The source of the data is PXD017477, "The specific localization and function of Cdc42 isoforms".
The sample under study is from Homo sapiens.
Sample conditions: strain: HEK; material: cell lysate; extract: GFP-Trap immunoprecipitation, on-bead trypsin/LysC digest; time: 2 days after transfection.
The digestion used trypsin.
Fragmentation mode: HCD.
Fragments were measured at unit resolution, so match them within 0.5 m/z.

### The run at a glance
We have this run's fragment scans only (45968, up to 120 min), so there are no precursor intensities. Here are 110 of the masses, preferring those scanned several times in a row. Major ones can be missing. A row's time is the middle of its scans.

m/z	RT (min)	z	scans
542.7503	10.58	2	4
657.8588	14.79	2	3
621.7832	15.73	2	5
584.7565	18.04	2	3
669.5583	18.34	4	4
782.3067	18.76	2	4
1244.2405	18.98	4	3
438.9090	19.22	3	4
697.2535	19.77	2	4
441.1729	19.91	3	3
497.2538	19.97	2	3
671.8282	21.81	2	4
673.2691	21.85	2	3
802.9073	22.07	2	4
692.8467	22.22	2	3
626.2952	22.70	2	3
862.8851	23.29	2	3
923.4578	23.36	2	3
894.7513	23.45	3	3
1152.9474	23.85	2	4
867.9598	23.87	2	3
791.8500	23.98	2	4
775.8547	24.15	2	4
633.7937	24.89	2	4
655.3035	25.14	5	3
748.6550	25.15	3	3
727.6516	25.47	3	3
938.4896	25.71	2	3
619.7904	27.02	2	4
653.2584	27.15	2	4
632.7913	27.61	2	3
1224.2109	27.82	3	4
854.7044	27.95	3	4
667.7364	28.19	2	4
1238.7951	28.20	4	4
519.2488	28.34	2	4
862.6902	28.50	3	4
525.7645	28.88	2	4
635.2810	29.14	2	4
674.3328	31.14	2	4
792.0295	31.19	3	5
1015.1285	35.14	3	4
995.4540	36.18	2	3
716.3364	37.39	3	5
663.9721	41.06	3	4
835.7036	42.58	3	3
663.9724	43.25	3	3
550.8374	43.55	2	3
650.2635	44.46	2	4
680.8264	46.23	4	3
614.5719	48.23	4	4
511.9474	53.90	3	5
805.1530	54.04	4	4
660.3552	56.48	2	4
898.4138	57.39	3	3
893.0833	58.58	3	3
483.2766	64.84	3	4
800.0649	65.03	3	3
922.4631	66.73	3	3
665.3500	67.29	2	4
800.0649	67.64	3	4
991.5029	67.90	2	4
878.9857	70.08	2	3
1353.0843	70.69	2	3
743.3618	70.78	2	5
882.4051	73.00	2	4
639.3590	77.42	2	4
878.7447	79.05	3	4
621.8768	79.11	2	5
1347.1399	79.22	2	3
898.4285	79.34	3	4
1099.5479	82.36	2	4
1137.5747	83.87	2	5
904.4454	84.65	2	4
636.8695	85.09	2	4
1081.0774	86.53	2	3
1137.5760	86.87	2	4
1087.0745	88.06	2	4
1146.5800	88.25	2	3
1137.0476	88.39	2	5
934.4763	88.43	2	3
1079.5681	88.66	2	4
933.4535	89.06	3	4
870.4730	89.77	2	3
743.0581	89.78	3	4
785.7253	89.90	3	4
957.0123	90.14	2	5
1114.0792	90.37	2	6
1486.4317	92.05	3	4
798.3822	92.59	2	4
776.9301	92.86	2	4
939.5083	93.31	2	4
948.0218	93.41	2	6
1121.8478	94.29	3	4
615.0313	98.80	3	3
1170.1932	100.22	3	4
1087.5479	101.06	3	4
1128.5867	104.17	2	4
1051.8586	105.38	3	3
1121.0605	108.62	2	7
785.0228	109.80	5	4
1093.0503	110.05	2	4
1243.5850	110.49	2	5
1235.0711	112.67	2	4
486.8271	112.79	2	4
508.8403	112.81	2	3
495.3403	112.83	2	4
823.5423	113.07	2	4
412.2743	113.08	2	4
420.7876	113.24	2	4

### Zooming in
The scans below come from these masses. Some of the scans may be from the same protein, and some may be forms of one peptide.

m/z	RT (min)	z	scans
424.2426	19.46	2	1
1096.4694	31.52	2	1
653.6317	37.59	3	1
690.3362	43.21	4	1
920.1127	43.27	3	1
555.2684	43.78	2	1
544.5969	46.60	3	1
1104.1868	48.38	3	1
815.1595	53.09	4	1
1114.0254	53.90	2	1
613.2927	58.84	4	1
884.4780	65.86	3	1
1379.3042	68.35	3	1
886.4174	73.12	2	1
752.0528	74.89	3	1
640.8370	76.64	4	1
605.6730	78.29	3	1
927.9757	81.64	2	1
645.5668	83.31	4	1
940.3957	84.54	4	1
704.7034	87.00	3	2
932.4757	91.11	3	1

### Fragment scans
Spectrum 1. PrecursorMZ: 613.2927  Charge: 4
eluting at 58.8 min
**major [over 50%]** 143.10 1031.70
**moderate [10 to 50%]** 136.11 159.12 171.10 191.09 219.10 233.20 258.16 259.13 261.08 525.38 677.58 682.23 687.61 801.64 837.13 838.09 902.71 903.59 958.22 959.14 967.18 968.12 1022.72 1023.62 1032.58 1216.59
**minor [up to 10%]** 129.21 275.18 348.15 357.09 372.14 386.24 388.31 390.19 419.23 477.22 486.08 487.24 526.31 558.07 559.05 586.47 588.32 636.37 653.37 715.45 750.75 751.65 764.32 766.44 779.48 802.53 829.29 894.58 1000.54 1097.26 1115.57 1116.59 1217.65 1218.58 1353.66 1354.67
Annotation: y2 +QK at 275.18, y3 +L at 388.31, y4 +H at 525.38, y5 +Q at 653.37, y6 +L at 766.44, y8 +AY at 1000.54, y9 +D at 1115.57, y10 +T at 1216.59, y11 +H at 1353.66, y11 2+ at 677.58, y12 2+ +F at 750.75, y13 2+ +T at 801.64, y14 2+ +A at 837.13, y15 2+ +M at 902.71, y16 2+ +E at 967.18, y17 2+ +E at 1031.70, b2 +VA at 171.10, b3 +S at 258.16, y5-NH3 at 636.37, y16-H2O 2+ at 958.22, a2 at 143.10, Y immonium at 136.11, y4 isotope at 526.31, y9 isotope at 1116.59, y10 isotope at 1217.65, y11 isotope at 1354.67
Shortlist: {"VASMEEMATFHTDAYLQHLQK": "99%"}

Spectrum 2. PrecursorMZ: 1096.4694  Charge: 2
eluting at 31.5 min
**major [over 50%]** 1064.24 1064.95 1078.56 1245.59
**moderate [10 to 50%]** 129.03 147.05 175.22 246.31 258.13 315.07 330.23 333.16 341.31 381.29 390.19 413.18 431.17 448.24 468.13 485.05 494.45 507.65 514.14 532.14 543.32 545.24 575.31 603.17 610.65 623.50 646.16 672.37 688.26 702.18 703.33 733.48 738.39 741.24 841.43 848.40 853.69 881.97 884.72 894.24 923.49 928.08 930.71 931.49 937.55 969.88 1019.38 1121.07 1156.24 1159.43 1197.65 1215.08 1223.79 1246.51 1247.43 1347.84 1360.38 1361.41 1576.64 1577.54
Annotation: y1 +R at 175.22, y3 +SQ at 390.19, y6 +NND at 733.48, y7 +D at 848.40, y10 +GGG at 1019.38, y12 +PE at 1245.59, y12 2+ at 623.50, y13 +D at 1360.38, y15 +SE at 1576.64, b7 at 703.33, b3-H2O at 258.13, b5-H2O at 485.05, y12 isotope at 1246.51, y13 isotope at 1361.41, y15 isotope at 1577.54
Shortlist: {"TSSLNLSEDPEGGGDNNDSQR": "90%"}

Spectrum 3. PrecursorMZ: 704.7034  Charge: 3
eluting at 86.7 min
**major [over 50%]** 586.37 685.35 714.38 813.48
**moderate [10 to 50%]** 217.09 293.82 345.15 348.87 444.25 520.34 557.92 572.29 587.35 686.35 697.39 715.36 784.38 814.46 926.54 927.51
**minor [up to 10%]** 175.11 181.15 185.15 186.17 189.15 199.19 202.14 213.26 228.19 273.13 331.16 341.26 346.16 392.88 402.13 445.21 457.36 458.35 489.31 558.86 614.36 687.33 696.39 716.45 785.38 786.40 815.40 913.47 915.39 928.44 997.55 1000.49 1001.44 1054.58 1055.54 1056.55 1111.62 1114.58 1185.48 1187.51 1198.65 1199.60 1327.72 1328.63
Annotation: y1 +R at 175.11, y4 +IGG at 402.13, y6 +AL at 586.37, y6 2+ at 293.82, y7 +Q at 714.38, b4 at 341.26, b11 at 1185.48, b13 +AA at 1327.72, y7-H2O at 696.39, y7-NH3 at 697.39, a8 at 784.38, a9 at 913.47, y6 isotope at 587.35, y7 isotope at 715.36, b13 isotope at 1328.63
Shortlist: {"VGPSAMRLEDEAAAQALIGGR": "90%"}

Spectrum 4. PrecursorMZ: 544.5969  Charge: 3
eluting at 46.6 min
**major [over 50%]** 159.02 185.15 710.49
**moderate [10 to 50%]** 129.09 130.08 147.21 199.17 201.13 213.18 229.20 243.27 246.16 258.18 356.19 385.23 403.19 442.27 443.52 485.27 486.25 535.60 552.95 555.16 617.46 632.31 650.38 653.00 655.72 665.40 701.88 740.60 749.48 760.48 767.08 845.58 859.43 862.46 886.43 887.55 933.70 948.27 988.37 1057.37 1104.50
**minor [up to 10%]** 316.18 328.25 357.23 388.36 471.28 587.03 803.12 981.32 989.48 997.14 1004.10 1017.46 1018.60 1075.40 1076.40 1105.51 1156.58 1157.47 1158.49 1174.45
Annotation: y1 +K at 147.21, y2 +V at 246.16, y7 at 749.48, y8 +H at 886.43, y9 +M at 1017.46, y10 +S at 1104.50, y10 2+ at 552.95, y11 2+ +E at 617.46, y12 2+ +A at 653.00, y13 2+ +D at 710.49, y14 2+ +L at 767.08, b2 +VL at 213.18, b8 2+ at 442.27, y1-H2O at 129.09, y2-NH3 at 229.20, a2 at 185.15, b3 or y3-NH3 at 328.25, y10 isotope at 1105.51
Shortlist: {"VLDAESMHDCVSVVK": "90%"}

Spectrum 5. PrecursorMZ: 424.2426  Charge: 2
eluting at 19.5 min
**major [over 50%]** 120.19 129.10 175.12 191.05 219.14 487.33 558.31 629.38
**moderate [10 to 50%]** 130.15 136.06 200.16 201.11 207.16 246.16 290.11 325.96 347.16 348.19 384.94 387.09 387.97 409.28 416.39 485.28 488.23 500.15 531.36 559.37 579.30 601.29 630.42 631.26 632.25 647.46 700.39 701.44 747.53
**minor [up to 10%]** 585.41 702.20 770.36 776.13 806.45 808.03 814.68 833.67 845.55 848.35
Annotation: y5 at 558.31, y6 +A at 629.38, y7 +A at 700.39, b2 +FA at 219.14, b3 +A at 290.11, b4 +P at 387.09, y1-H2O at 129.10, a2 at 191.05, y5 isotope at 559.37, y6 isotope at 630.42
Shortlist: {"FAAPTRGK": "99%"}

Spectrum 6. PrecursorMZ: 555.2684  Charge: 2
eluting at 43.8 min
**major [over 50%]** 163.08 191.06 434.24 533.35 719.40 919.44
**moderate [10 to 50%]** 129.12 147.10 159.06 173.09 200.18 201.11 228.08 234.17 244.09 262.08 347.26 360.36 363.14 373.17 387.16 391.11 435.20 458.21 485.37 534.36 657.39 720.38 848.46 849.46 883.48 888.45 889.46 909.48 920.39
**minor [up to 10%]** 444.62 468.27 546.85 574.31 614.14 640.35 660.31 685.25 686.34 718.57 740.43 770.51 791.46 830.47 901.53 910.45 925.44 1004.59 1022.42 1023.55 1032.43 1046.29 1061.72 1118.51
Annotation: y1 +K at 147.10, y2 +S at 234.17, y3 +L at 347.26, y4 +S at 434.24, y5 +V at 533.35, y6 +W at 719.40, y6 2+ at 360.36, y7 +E at 848.46, y8 +A at 919.44, y9 +C at 1022.42, b2 +SC at 191.06, b3 +A at 262.08, b4 +E at 391.11, y1-H2O at 129.12, y7-H2O at 830.47, y8-H2O at 901.53, b2-H2O at 173.09, b3-H2O at 244.09, b4-H2O at 373.17, a2 at 163.08, a4 at 363.14, W immonium at 159.06, y4 isotope at 435.20, y5 isotope at 534.36, y6 isotope at 720.38, y9 isotope at 1023.55
Shortlist: {"SCAEWVSLSK": "90%"}

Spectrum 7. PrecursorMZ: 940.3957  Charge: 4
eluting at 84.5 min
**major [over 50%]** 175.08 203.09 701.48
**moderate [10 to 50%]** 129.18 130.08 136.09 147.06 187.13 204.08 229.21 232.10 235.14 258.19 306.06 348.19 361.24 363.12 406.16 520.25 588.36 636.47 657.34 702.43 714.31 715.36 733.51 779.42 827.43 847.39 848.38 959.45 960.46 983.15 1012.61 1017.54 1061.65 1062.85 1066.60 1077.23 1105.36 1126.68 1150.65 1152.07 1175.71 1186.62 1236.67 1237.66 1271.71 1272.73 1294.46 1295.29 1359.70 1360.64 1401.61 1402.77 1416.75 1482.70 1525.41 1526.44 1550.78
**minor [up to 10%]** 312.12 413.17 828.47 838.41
Annotation: y1 +K at 147.06, y4 +SDG at 406.16, y5 +N at 520.25, y6 +H at 657.34, y7 +G at 714.31, y8 +L at 827.43, y10 +GQ at 1012.61, y11 +Y at 1175.71, y11 2+ at 588.36, y13 +PE at 1401.61, y13 2+ at 701.48, y23 2+ at 1237.66, y26 2+ +IMD at 1416.75, y28 2+ +S[-18.0106]M[+15.9949] at 1525.41, y32 3+ at 1152.07, b2 +MA at 203.09, b3 +C at 306.06, b4 +G at 363.12, b8 at 779.42, y1-H2O at 129.18, y1-NH3 at 130.08, y2-NH3 at 187.13, a2 at 175.08, Y immonium at 136.09, y7 isotope at 715.36
Shortlist: {"MACGAEFS[-18.0106]M[+15.9949]IMDCKGNLYSFGCPEYGQLGHNSDGK": "15%", "MACGAE[-18.0106]FSM[+15.9949]IMDCKGNLYSFGCPEYGQLGHNSDGK": "10%", "MACGAEFS[-18.0106]MIM[+15.9949]DCKGNLYSFGCPEYGQLGHNSDGK": "5%"}
The site of the modification is ambiguous.

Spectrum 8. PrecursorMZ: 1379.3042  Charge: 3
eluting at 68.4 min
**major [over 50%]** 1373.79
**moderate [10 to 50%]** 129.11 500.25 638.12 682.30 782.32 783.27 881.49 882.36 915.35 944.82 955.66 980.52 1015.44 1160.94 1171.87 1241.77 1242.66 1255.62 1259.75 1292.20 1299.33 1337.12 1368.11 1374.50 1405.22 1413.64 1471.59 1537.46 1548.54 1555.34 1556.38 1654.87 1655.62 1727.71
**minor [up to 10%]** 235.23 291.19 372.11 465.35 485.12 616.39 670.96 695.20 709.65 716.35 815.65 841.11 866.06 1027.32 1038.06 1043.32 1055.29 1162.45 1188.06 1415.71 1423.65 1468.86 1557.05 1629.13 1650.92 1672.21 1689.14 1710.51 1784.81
Annotation: y3 +SGK at 291.19, y6 +SEM at 638.12, y7 +G at 695.20, y8 +S at 782.32, y9 +V at 881.49, y10 +V at 980.52, y13 +TSS at 1255.62, y15 +SE at 1471.59, y24 2+ at 1241.77, y32 2+ at 1655.62, b4 at 500.25, b15 at 1654.87, b17 2+ +PH at 944.82, b23 2+ at 1259.75, y1-H2O at 129.11, y33-H2O 2+ at 1710.51, b6-NH3 at 682.30, b25-NH3 2+ or b25-H2O 2+ at 1368.11, y8 isotope at 783.27
Shortlist: {"ELKEQAQQAGLDDEVPHGQESDLFSETSSVVSGSEMSGK": "90%"}

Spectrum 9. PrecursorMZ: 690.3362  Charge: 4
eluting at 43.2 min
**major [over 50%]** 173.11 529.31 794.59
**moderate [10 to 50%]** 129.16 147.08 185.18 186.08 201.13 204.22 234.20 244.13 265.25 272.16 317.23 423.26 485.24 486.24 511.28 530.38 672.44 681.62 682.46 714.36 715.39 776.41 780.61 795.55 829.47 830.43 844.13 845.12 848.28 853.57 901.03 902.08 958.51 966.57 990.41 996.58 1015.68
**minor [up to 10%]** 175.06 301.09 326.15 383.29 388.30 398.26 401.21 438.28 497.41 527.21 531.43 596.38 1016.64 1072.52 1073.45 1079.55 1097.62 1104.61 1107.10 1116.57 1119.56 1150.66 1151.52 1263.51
Annotation: y1 +K at 147.08, y2 +G at 204.22, y3 +L at 317.23, y5 +PD at 529.31, y5 2+ at 265.25, y7 +GQ at 714.36, y8 +D at 829.47, y9 +E at 958.51, y10 +N at 1072.52, b2 +SI at 201.13, b3 +A at 272.16, b10 at 966.57, b11 +L at 1079.55, b12 +A at 1150.66, b16 2+ at 794.59, b17 2+ +V at 844.13, b18 2+ +N at 901.03, b23 3+ at 776.41, y1-H2O at 129.16, y2-H2O at 186.08, y5-H2O at 511.28, a2 at 173.11, a3 at 244.13, y25 3+ or b9 at 853.57, y5 isotope at 530.38, y7 isotope at 715.39, y8 isotope at 830.43, y10 isotope at 1073.45, b12 isotope at 1151.52
Shortlist: {"SIAACHNVGLLAHDGQVNEDGQPDLGK": "90%"}

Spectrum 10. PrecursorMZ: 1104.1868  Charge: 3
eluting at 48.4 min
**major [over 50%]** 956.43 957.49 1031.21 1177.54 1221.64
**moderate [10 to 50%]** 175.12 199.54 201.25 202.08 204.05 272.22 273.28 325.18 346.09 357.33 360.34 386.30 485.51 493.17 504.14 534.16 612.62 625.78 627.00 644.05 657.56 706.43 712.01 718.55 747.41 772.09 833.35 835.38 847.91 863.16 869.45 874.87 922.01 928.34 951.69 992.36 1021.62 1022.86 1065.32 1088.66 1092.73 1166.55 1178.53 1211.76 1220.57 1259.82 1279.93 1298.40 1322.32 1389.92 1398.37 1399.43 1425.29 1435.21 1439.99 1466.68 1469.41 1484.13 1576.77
Annotation: y1 +R at 175.12, y3 +GK at 360.34, y6 +APE at 657.56, y8 +PD at 869.45, y16 2+ at 863.16, y21 2+ at 1166.55, y23 2+ +TY at 1298.40, y28 2+ at 1576.77, b4 at 386.30, b22 2+ at 1221.64
Shortlist: {"ASNLENSTYDLYTIPKDADSQN[+0.9840]PDAPEGKR": "55%", "ASNLENSTYDLYTIPKDADSQ[+0.9840]NPDAPEGKR": "15%", "ASNLEN[+0.9840]STYDLYTIPKDADSQNPDAPEGKR": "10%"}
The site of the modification is ambiguous.

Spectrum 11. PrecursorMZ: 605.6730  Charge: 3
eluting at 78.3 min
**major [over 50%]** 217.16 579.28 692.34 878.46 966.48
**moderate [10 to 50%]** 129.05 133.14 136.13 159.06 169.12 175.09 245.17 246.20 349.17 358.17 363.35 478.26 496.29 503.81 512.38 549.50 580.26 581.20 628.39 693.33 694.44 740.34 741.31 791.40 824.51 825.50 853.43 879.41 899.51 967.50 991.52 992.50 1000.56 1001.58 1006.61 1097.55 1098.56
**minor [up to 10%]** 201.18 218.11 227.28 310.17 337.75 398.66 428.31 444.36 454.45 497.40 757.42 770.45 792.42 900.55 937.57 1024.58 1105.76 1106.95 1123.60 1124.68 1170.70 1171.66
Annotation: y1 +R at 175.09, y2 +A at 246.20, y3 +C at 349.17, y4 +E at 478.26, y5 +T at 579.28, y6 +L at 692.34, y7 +V at 791.40, y8 +S at 878.46, y9 +L at 991.52, y9 2+ at 496.29, b6 at 628.39, b7 2+ +P at 363.35, b8 +V at 824.51, b9 +L at 937.57, b10 +S at 1024.58, b11 +V at 1123.60, y11-NH3 at 1170.70, b10-H2O at 1006.61, b10-H2O 2+ at 503.81, b11-H2O at 1105.76, y5 isotope at 580.26, y6 isotope at 693.33, y7 isotope at 792.42, b8 isotope at 825.50, y8 isotope at 879.41, y9 isotope at 992.50, b11-H2O isotope at 1106.95, b11 isotope at 1124.68
Shortlist: {"LKESVAPVLSVLTECAR": "90%"}

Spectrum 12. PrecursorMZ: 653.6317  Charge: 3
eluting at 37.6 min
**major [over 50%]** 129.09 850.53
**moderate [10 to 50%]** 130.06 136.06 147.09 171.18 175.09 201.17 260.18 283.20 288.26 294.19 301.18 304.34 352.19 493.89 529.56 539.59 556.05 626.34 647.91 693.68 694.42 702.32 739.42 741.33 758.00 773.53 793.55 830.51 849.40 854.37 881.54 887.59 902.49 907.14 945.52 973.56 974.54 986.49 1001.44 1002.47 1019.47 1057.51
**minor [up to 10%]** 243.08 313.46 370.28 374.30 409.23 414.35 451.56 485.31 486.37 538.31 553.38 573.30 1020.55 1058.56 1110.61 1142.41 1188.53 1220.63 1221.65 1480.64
Annotation: y1 +K at 147.09, y2 +F at 294.19, y3 +D at 409.23, y6 +CND at 741.33, y7 +I at 854.37, y8 +F at 1001.44, y13 2+ at 773.53, y15 2+ +DI at 887.59, b3 +GKD at 301.18, b4 +I at 414.35, b10 2+ at 553.38, b16 2+ at 907.14, y1-H2O at 129.09, b3-H2O at 283.20, p-H2O 3+ at 647.91
Shortlist: {"GKDIEDGDKFICNDDFK": "90%"}

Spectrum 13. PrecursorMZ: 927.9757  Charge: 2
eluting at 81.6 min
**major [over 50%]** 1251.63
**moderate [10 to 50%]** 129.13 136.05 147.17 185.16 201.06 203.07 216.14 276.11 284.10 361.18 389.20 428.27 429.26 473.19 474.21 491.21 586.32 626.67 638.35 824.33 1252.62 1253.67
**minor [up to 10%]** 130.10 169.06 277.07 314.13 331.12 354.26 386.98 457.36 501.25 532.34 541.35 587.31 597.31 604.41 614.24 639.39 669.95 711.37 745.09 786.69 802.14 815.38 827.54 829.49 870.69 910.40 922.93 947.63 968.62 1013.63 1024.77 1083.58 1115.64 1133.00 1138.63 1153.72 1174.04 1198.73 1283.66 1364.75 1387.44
Annotation: y1 +K at 147.17, y3 +PS at 331.12, y4 +P at 428.27, y5 +L at 541.35, y6 +P at 638.35, y9 +CNI at 968.62, y10 +D at 1083.58, y12 +PA at 1251.63, y12 2+ at 626.67, y13 +L at 1364.75, b2 +SQ at 216.14, b5 +FGA at 491.21, b6 +L at 604.41, y1-H2O at 129.13, y3-NH3 at 314.13, b5-H2O at 473.19, b6-H2O at 586.32, y4 isotope at 429.26, y6 isotope at 639.39, y12 isotope at 1252.62
Shortlist: {"SQFGALPADCNIPLPPSK": "90%"}

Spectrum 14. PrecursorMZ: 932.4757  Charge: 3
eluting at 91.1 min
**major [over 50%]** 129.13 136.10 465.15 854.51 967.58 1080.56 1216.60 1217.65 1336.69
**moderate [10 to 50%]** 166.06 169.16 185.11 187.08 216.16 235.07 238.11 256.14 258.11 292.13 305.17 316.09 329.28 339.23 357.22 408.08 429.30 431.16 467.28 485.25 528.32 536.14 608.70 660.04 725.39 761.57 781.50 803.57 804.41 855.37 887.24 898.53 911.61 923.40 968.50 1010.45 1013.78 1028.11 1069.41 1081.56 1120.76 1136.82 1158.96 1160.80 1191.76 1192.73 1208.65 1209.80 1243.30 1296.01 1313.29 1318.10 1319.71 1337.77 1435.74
Annotation: none
Shortlist: none found

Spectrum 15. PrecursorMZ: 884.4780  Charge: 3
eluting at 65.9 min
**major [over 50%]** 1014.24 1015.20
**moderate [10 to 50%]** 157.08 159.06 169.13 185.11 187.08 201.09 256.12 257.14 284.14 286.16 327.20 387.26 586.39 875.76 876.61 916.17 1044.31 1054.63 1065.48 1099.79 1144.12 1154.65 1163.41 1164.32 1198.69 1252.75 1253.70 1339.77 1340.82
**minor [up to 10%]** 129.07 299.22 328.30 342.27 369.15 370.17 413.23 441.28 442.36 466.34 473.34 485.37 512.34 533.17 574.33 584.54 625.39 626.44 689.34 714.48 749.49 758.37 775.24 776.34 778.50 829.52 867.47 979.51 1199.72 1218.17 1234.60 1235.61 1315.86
Annotation: y4 at 473.34, y5 +T at 574.33, y7 +LA at 758.37, y8 +A at 829.52, y10 +PQ at 1054.63, y12 +PT at 1252.75, y13 +S at 1339.77, y18 2+ at 916.17, y20 2+ +PV at 1014.24, y23 2+ +QGL at 1163.41, y24 2+ +A at 1198.69, b2 +AL at 185.11, b3 +A at 256.12, b4 +A at 327.20, b6 +QG at 512.34, b7 +L at 625.39, y1-H2O at 129.07, y2-NH3 at 286.16, y12-NH3 at 1235.61, a2 at 157.08, a4 at 299.22, y12 isotope at 1253.70, y13 isotope at 1340.82
Shortlist: {"ALAAQGLPVSCTAESPTPQALATGIRK": "90%"}

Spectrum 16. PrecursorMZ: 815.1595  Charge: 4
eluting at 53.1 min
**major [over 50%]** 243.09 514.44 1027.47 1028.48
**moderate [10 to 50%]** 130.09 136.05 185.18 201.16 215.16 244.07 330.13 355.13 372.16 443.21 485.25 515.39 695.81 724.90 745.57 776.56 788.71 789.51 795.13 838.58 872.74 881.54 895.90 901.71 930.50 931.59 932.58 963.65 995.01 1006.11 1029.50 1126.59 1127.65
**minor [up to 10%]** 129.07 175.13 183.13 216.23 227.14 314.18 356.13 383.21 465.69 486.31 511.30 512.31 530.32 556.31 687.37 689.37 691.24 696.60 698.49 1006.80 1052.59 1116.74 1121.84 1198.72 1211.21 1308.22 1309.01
Annotation: y1 +R at 175.13, y5 at 689.37, y8 +PGS at 930.50, y8 2+ at 465.69, y9 +P at 1027.47, y9 2+ at 514.44, y10 +V at 1126.59, y14 2+ at 724.90, y24 2+ at 1308.22, y24 3+ at 872.74, y25 3+ +S at 901.71, y28 3+ +EAL at 1006.11, b2 +LE at 243.09, b3 +E at 372.16, b4 +A at 443.21, b5 +L at 556.31, a2 at 215.16, y9 isotope at 1028.48
Shortlist: {"LEEALSPEVLELRNESGGHAVPPGSETHFR": "98%"}

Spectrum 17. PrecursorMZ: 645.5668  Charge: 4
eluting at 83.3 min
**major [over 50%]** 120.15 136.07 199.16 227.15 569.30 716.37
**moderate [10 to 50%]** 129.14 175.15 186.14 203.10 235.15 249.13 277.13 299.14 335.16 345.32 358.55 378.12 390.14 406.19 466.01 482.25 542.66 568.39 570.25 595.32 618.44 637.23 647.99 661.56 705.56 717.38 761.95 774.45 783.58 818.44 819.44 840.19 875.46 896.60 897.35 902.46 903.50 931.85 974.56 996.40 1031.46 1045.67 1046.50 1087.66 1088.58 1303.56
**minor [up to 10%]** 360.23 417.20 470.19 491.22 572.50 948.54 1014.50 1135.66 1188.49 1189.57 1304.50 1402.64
Annotation: y3 +TSK at 335.16, y4 +F at 482.25, y5 +S at 569.30, y6 +F at 716.37, y8 +DA at 902.46, y9 +E at 1031.46, y19 2+ at 1045.67, b2 +IL at 227.15, b3 +Y at 390.14, b7 2+ at 417.20, b14 2+ at 774.45, b16 2+ +ED at 896.60, y1-H2O at 129.14, y9-NH3 at 1014.50, a2 at 199.16, b17 2+ or y17 2+ at 931.85, F immonium at 120.15, Y immonium at 136.07, y5 isotope at 570.25, y8 isotope at 903.50
Shortlist: {"ILYVDLDLHHGDGVEDAFSFTSK via the M+1 peak": "99%"}

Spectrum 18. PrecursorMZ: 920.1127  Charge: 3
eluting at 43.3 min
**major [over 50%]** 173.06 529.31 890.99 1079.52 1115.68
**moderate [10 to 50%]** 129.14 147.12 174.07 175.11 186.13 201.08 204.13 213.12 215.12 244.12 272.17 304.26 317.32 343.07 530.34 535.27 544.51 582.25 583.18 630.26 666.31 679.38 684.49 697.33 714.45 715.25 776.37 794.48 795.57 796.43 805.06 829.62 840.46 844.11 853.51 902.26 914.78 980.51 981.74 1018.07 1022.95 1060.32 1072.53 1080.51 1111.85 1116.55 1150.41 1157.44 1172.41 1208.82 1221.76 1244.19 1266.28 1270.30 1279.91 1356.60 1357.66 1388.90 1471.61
Same neutral mass as scan 9, in a different charge state and at about the same time. Shared peaks include scan 9's b16 2+, b17 2+, y1, y2, y3, y5, y7 and y10.
Annotation: y1 +K at 147.12, y2 +G at 204.13, y3 +L at 317.32, y5 +PD at 529.31, y7 +GQ at 714.45, y10 +NED at 1072.53, y13 +GQV at 1356.60, y14 +D at 1471.61, y15 2+ +H at 805.06, y16 2+ +A at 840.46, y22 2+ at 1157.44, y23 2+ +C at 1208.82, y24 2+ +A at 1244.19, y25 2+ +A at 1279.91, b2 +SI at 201.08, b3 +A at 272.17, b4 +A at 343.07, b6 +CH at 583.18, b7 +N at 697.33, b11 at 1079.52, b12 +A at 1150.41, b16 2+ at 794.48, b17 2+ +V at 844.11, b20 2+ +NED at 1022.95, b22 2+ +GQ at 1115.68, b24 2+ +PD at 1221.76, y1-H2O at 129.14, y2-H2O at 186.13, a2 at 173.06, a3 at 244.12, b9 or y25 3+ at 853.51, y5 isotope at 530.34, b11 isotope at 1080.51, y13 isotope at 1357.66
Shortlist: {"SIAACHNVGLLAHDGQVNEDGQPDLGK": "90%"}

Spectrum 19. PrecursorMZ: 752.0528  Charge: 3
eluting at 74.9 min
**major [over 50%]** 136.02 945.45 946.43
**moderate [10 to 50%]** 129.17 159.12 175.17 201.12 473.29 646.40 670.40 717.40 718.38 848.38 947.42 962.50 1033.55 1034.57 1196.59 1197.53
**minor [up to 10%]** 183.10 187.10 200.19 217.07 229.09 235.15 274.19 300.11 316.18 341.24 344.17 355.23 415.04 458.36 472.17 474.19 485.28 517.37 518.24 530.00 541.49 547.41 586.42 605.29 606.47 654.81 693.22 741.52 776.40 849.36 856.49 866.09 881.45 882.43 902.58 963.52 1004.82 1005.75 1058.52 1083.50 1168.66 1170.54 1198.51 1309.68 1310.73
Annotation: y1 +R at 175.17, y2 +V at 274.19, y5 +ENE at 646.40, y6 +A at 717.40, y7 +M at 848.38, y8 +P at 945.45, y8 2+ at 473.29, y9 +L at 1058.52, y9 2+ at 530.00, b3 +KVI at 341.24, b5 +SL at 541.49, b6 +E at 670.40, b8 +YE at 962.50, b9 +A at 1033.55, b10 +Y at 1196.59, b11 +L at 1309.68, a2 at 200.19, b9 2+ or y4 at 517.37, Y immonium at 136.02, y7 isotope at 849.36, y8 isotope at 946.43, b8 isotope at 963.52, b9 isotope at 1034.57, b10 isotope at 1197.53, b11 isotope at 1310.73
Shortlist: {"KVISLEYEAYLPMAENEVR": "99%"}

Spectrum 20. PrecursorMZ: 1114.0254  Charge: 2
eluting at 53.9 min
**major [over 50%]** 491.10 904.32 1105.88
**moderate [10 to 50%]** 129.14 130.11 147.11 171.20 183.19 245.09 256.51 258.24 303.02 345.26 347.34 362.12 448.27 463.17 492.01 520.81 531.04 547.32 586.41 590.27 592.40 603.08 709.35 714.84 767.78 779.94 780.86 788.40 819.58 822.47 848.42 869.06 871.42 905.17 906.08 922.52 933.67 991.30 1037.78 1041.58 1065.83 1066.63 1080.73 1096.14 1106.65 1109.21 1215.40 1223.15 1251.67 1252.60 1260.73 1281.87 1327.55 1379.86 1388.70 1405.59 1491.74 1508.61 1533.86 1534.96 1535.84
Annotation: y1 +K at 147.11, y3 +AE at 347.34, y4 +T at 448.27, y6 +NF at 709.35, y7 +I at 822.47, y11 at 1251.67, y12 +K at 1379.86, y14 2+ +EE at 819.58, y15 2+ +V at 869.06, y16 2+ +E at 933.67, y17 2+ +D at 991.30, b3 +DMD at 362.12, b4 +E at 491.10, b5 +V at 590.27, b7 +EE at 848.42, b12 at 1405.59, y1-H2O at 129.14, y2-H2O at 258.24, b12-NH3 at 1388.70, a4 at 463.17, p-NH3 2+ at 1105.88, b4 isotope at 492.01
Shortlist: {"DMDEVEEKSKDVINFTAEK": "99%"}

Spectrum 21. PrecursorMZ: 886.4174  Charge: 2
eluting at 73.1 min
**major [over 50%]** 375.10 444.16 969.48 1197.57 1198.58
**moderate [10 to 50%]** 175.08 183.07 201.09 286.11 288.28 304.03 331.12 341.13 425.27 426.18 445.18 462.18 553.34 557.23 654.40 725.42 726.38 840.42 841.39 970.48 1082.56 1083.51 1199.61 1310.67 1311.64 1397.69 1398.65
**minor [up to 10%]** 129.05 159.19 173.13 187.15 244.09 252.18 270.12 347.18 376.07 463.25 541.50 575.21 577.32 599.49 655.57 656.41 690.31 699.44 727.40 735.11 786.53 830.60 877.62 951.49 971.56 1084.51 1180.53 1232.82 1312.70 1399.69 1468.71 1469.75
Annotation: y1 +R at 175.08, y2 +L at 288.28, y3 +H at 425.27, y4 +Q at 553.34, y5 +T at 654.40, y6 +A at 725.42, y7 +D at 840.42, y8 +E at 969.48, y9 +I at 1082.56, y10 +D at 1197.57, y10 2+ at 599.49, y11 +I at 1310.67, y12 +S at 1397.69, y12 2+ at 699.44, y13 +A at 1468.71, y13 2+ at 735.11, y14 2+ +C at 786.53, b2 +[+42.0106]-AS at 201.09, b3 +C at 304.03, b4 +A at 375.10, b5 +S at 462.18, b6 +I at 575.21, b7 +D at 690.31, y2-H2O at 270.12, y8-H2O at 951.49, y10-NH3 at 1180.53, b2-H2O at 183.07, b3-H2O at 286.11, b5-H2O at 444.16, b6-H2O at 557.23, a2 at 173.13, a4 at 347.18, p-H2O 2+ at 877.62, b4 isotope at 376.07, b5-H2O isotope at 445.18, b5 isotope at 463.25, y6 isotope at 726.38, y7 isotope at 841.39, y8 isotope at 970.48, y9 isotope at 1083.51, y10 isotope at 1198.58, y11 isotope at 1311.64, y12 isotope at 1398.65, y13 isotope at 1469.75
Shortlist: {"[+42.0106]-ASCASIDIEDATQHLR": "90%"}

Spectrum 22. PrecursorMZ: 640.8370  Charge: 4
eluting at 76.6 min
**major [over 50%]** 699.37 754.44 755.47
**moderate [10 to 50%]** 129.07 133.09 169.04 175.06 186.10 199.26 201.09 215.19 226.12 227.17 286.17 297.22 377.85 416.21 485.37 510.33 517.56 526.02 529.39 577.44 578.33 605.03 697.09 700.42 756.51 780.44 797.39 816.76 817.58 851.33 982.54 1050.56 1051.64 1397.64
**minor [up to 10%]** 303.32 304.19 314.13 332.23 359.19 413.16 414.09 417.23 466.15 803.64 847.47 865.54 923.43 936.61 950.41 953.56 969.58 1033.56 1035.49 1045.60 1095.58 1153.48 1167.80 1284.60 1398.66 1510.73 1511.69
Annotation: y1 +R at 175.06, y2 +Q at 303.32, y3 +L at 416.21, y4 +L at 529.39, y6 +PQ at 754.44, y8 +AQ at 953.56, y9 +P at 1050.56, y9 2+ at 526.02, y20 2+ at 1095.58, b3 2+ +KIE at 186.10, b12 at 1284.60, b13 +L at 1397.64, b13 2+ at 699.37, b14 +I at 1510.73, y2-NH3 at 286.17, y7-NH3 at 865.54, y8-NH3 at 936.61, y9-NH3 at 1033.56, a5 at 485.37, y9 isotope at 1051.64, b13 isotope at 1398.66, b14 isotope at 1511.69
Shortlist: {"KIEAAHCLACD[-18.0106]M[+15.9949]LIPAQPQLLQR": "30%"}

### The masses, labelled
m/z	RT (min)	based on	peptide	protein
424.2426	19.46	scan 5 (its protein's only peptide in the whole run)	FAAPTRGK	RNF150 (rests on one peptide)
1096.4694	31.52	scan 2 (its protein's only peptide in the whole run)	TSSLNLSEDPEGGGDNNDSQR	RC3H1 (rests on one peptide)
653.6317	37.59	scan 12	GKDIEDGDKFICNDDFK	CUL4B
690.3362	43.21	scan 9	SIAACHNVGLLAHDGQVNEDGQPDLGK	COA7
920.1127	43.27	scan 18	SIAACHNVGLLAHDGQVNEDGQPDLGK	COA7
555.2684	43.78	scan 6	SCAEWVSLSK	ATP5PD
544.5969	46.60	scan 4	VLDAESMHDCVSVVK	HUWE1
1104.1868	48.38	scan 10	ASNLENSTYDLYTIPKDADSQN[+0.9840]PDAPEGKR (uncertain)	COPA, if the peptide is right
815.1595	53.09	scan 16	LEEALSPEVLELRNESGGHAVPPGSETHFR	BOLA1
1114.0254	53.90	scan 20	DMDEVEEKSKDVINFTAEK	MOCS2
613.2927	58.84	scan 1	VASMEEMATFHTDAYLQHLQK	HDAC8
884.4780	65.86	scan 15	ALAAQGLPVSCTAESPTPQALATGIRK	Mgu
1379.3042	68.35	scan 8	ELKEQAQQAGLDDEVPHGQESDLFSETSSVVSGSEMSGK	ELP1
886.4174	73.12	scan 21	[+42.0106]-ASCASIDIEDATQHLR	EDC4
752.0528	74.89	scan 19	KVISLEYEAYLPMAENEVR	MOCS2
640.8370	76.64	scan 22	KIEAAHCLACD[-18.0106]M[+15.9949]LIPAQPQLLQR (only a guess)	AKAP8, if the peptide is right
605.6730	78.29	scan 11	LKESVAPVLSVLTECAR	RIC8A
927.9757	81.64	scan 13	SQFGALPADCNIPLPPSK	DIAPH3
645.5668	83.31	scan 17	ILYVDLDLHHGDGVEDAFSFTSK via the M+1 peak	HDAC8
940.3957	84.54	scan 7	MACGAEFS[-18.0106]M[+15.9949]IMDCKGNLYSFGCPEYGQLGHNSDGK (only a guess)	RCC2, if the peptide is right
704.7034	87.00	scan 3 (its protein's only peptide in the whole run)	VGPSAMRLEDEAAAQALIGGR	PDIA2 (rests on one peptide)
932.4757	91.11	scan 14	not assigned	-

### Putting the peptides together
- Scans 1 and 17: 2 peptides of Histone deacetylase 8 (HDAC8, Q9BY41). These scans cover residues 61-81 and 172-194 of its 377 residues.
- Scans 19 and 20: 2 peptides of Molybdopterin synthase catalytic subunit (MOCS2, O96007). These scans cover residues 35-53 and 86-104 of its 188 residues.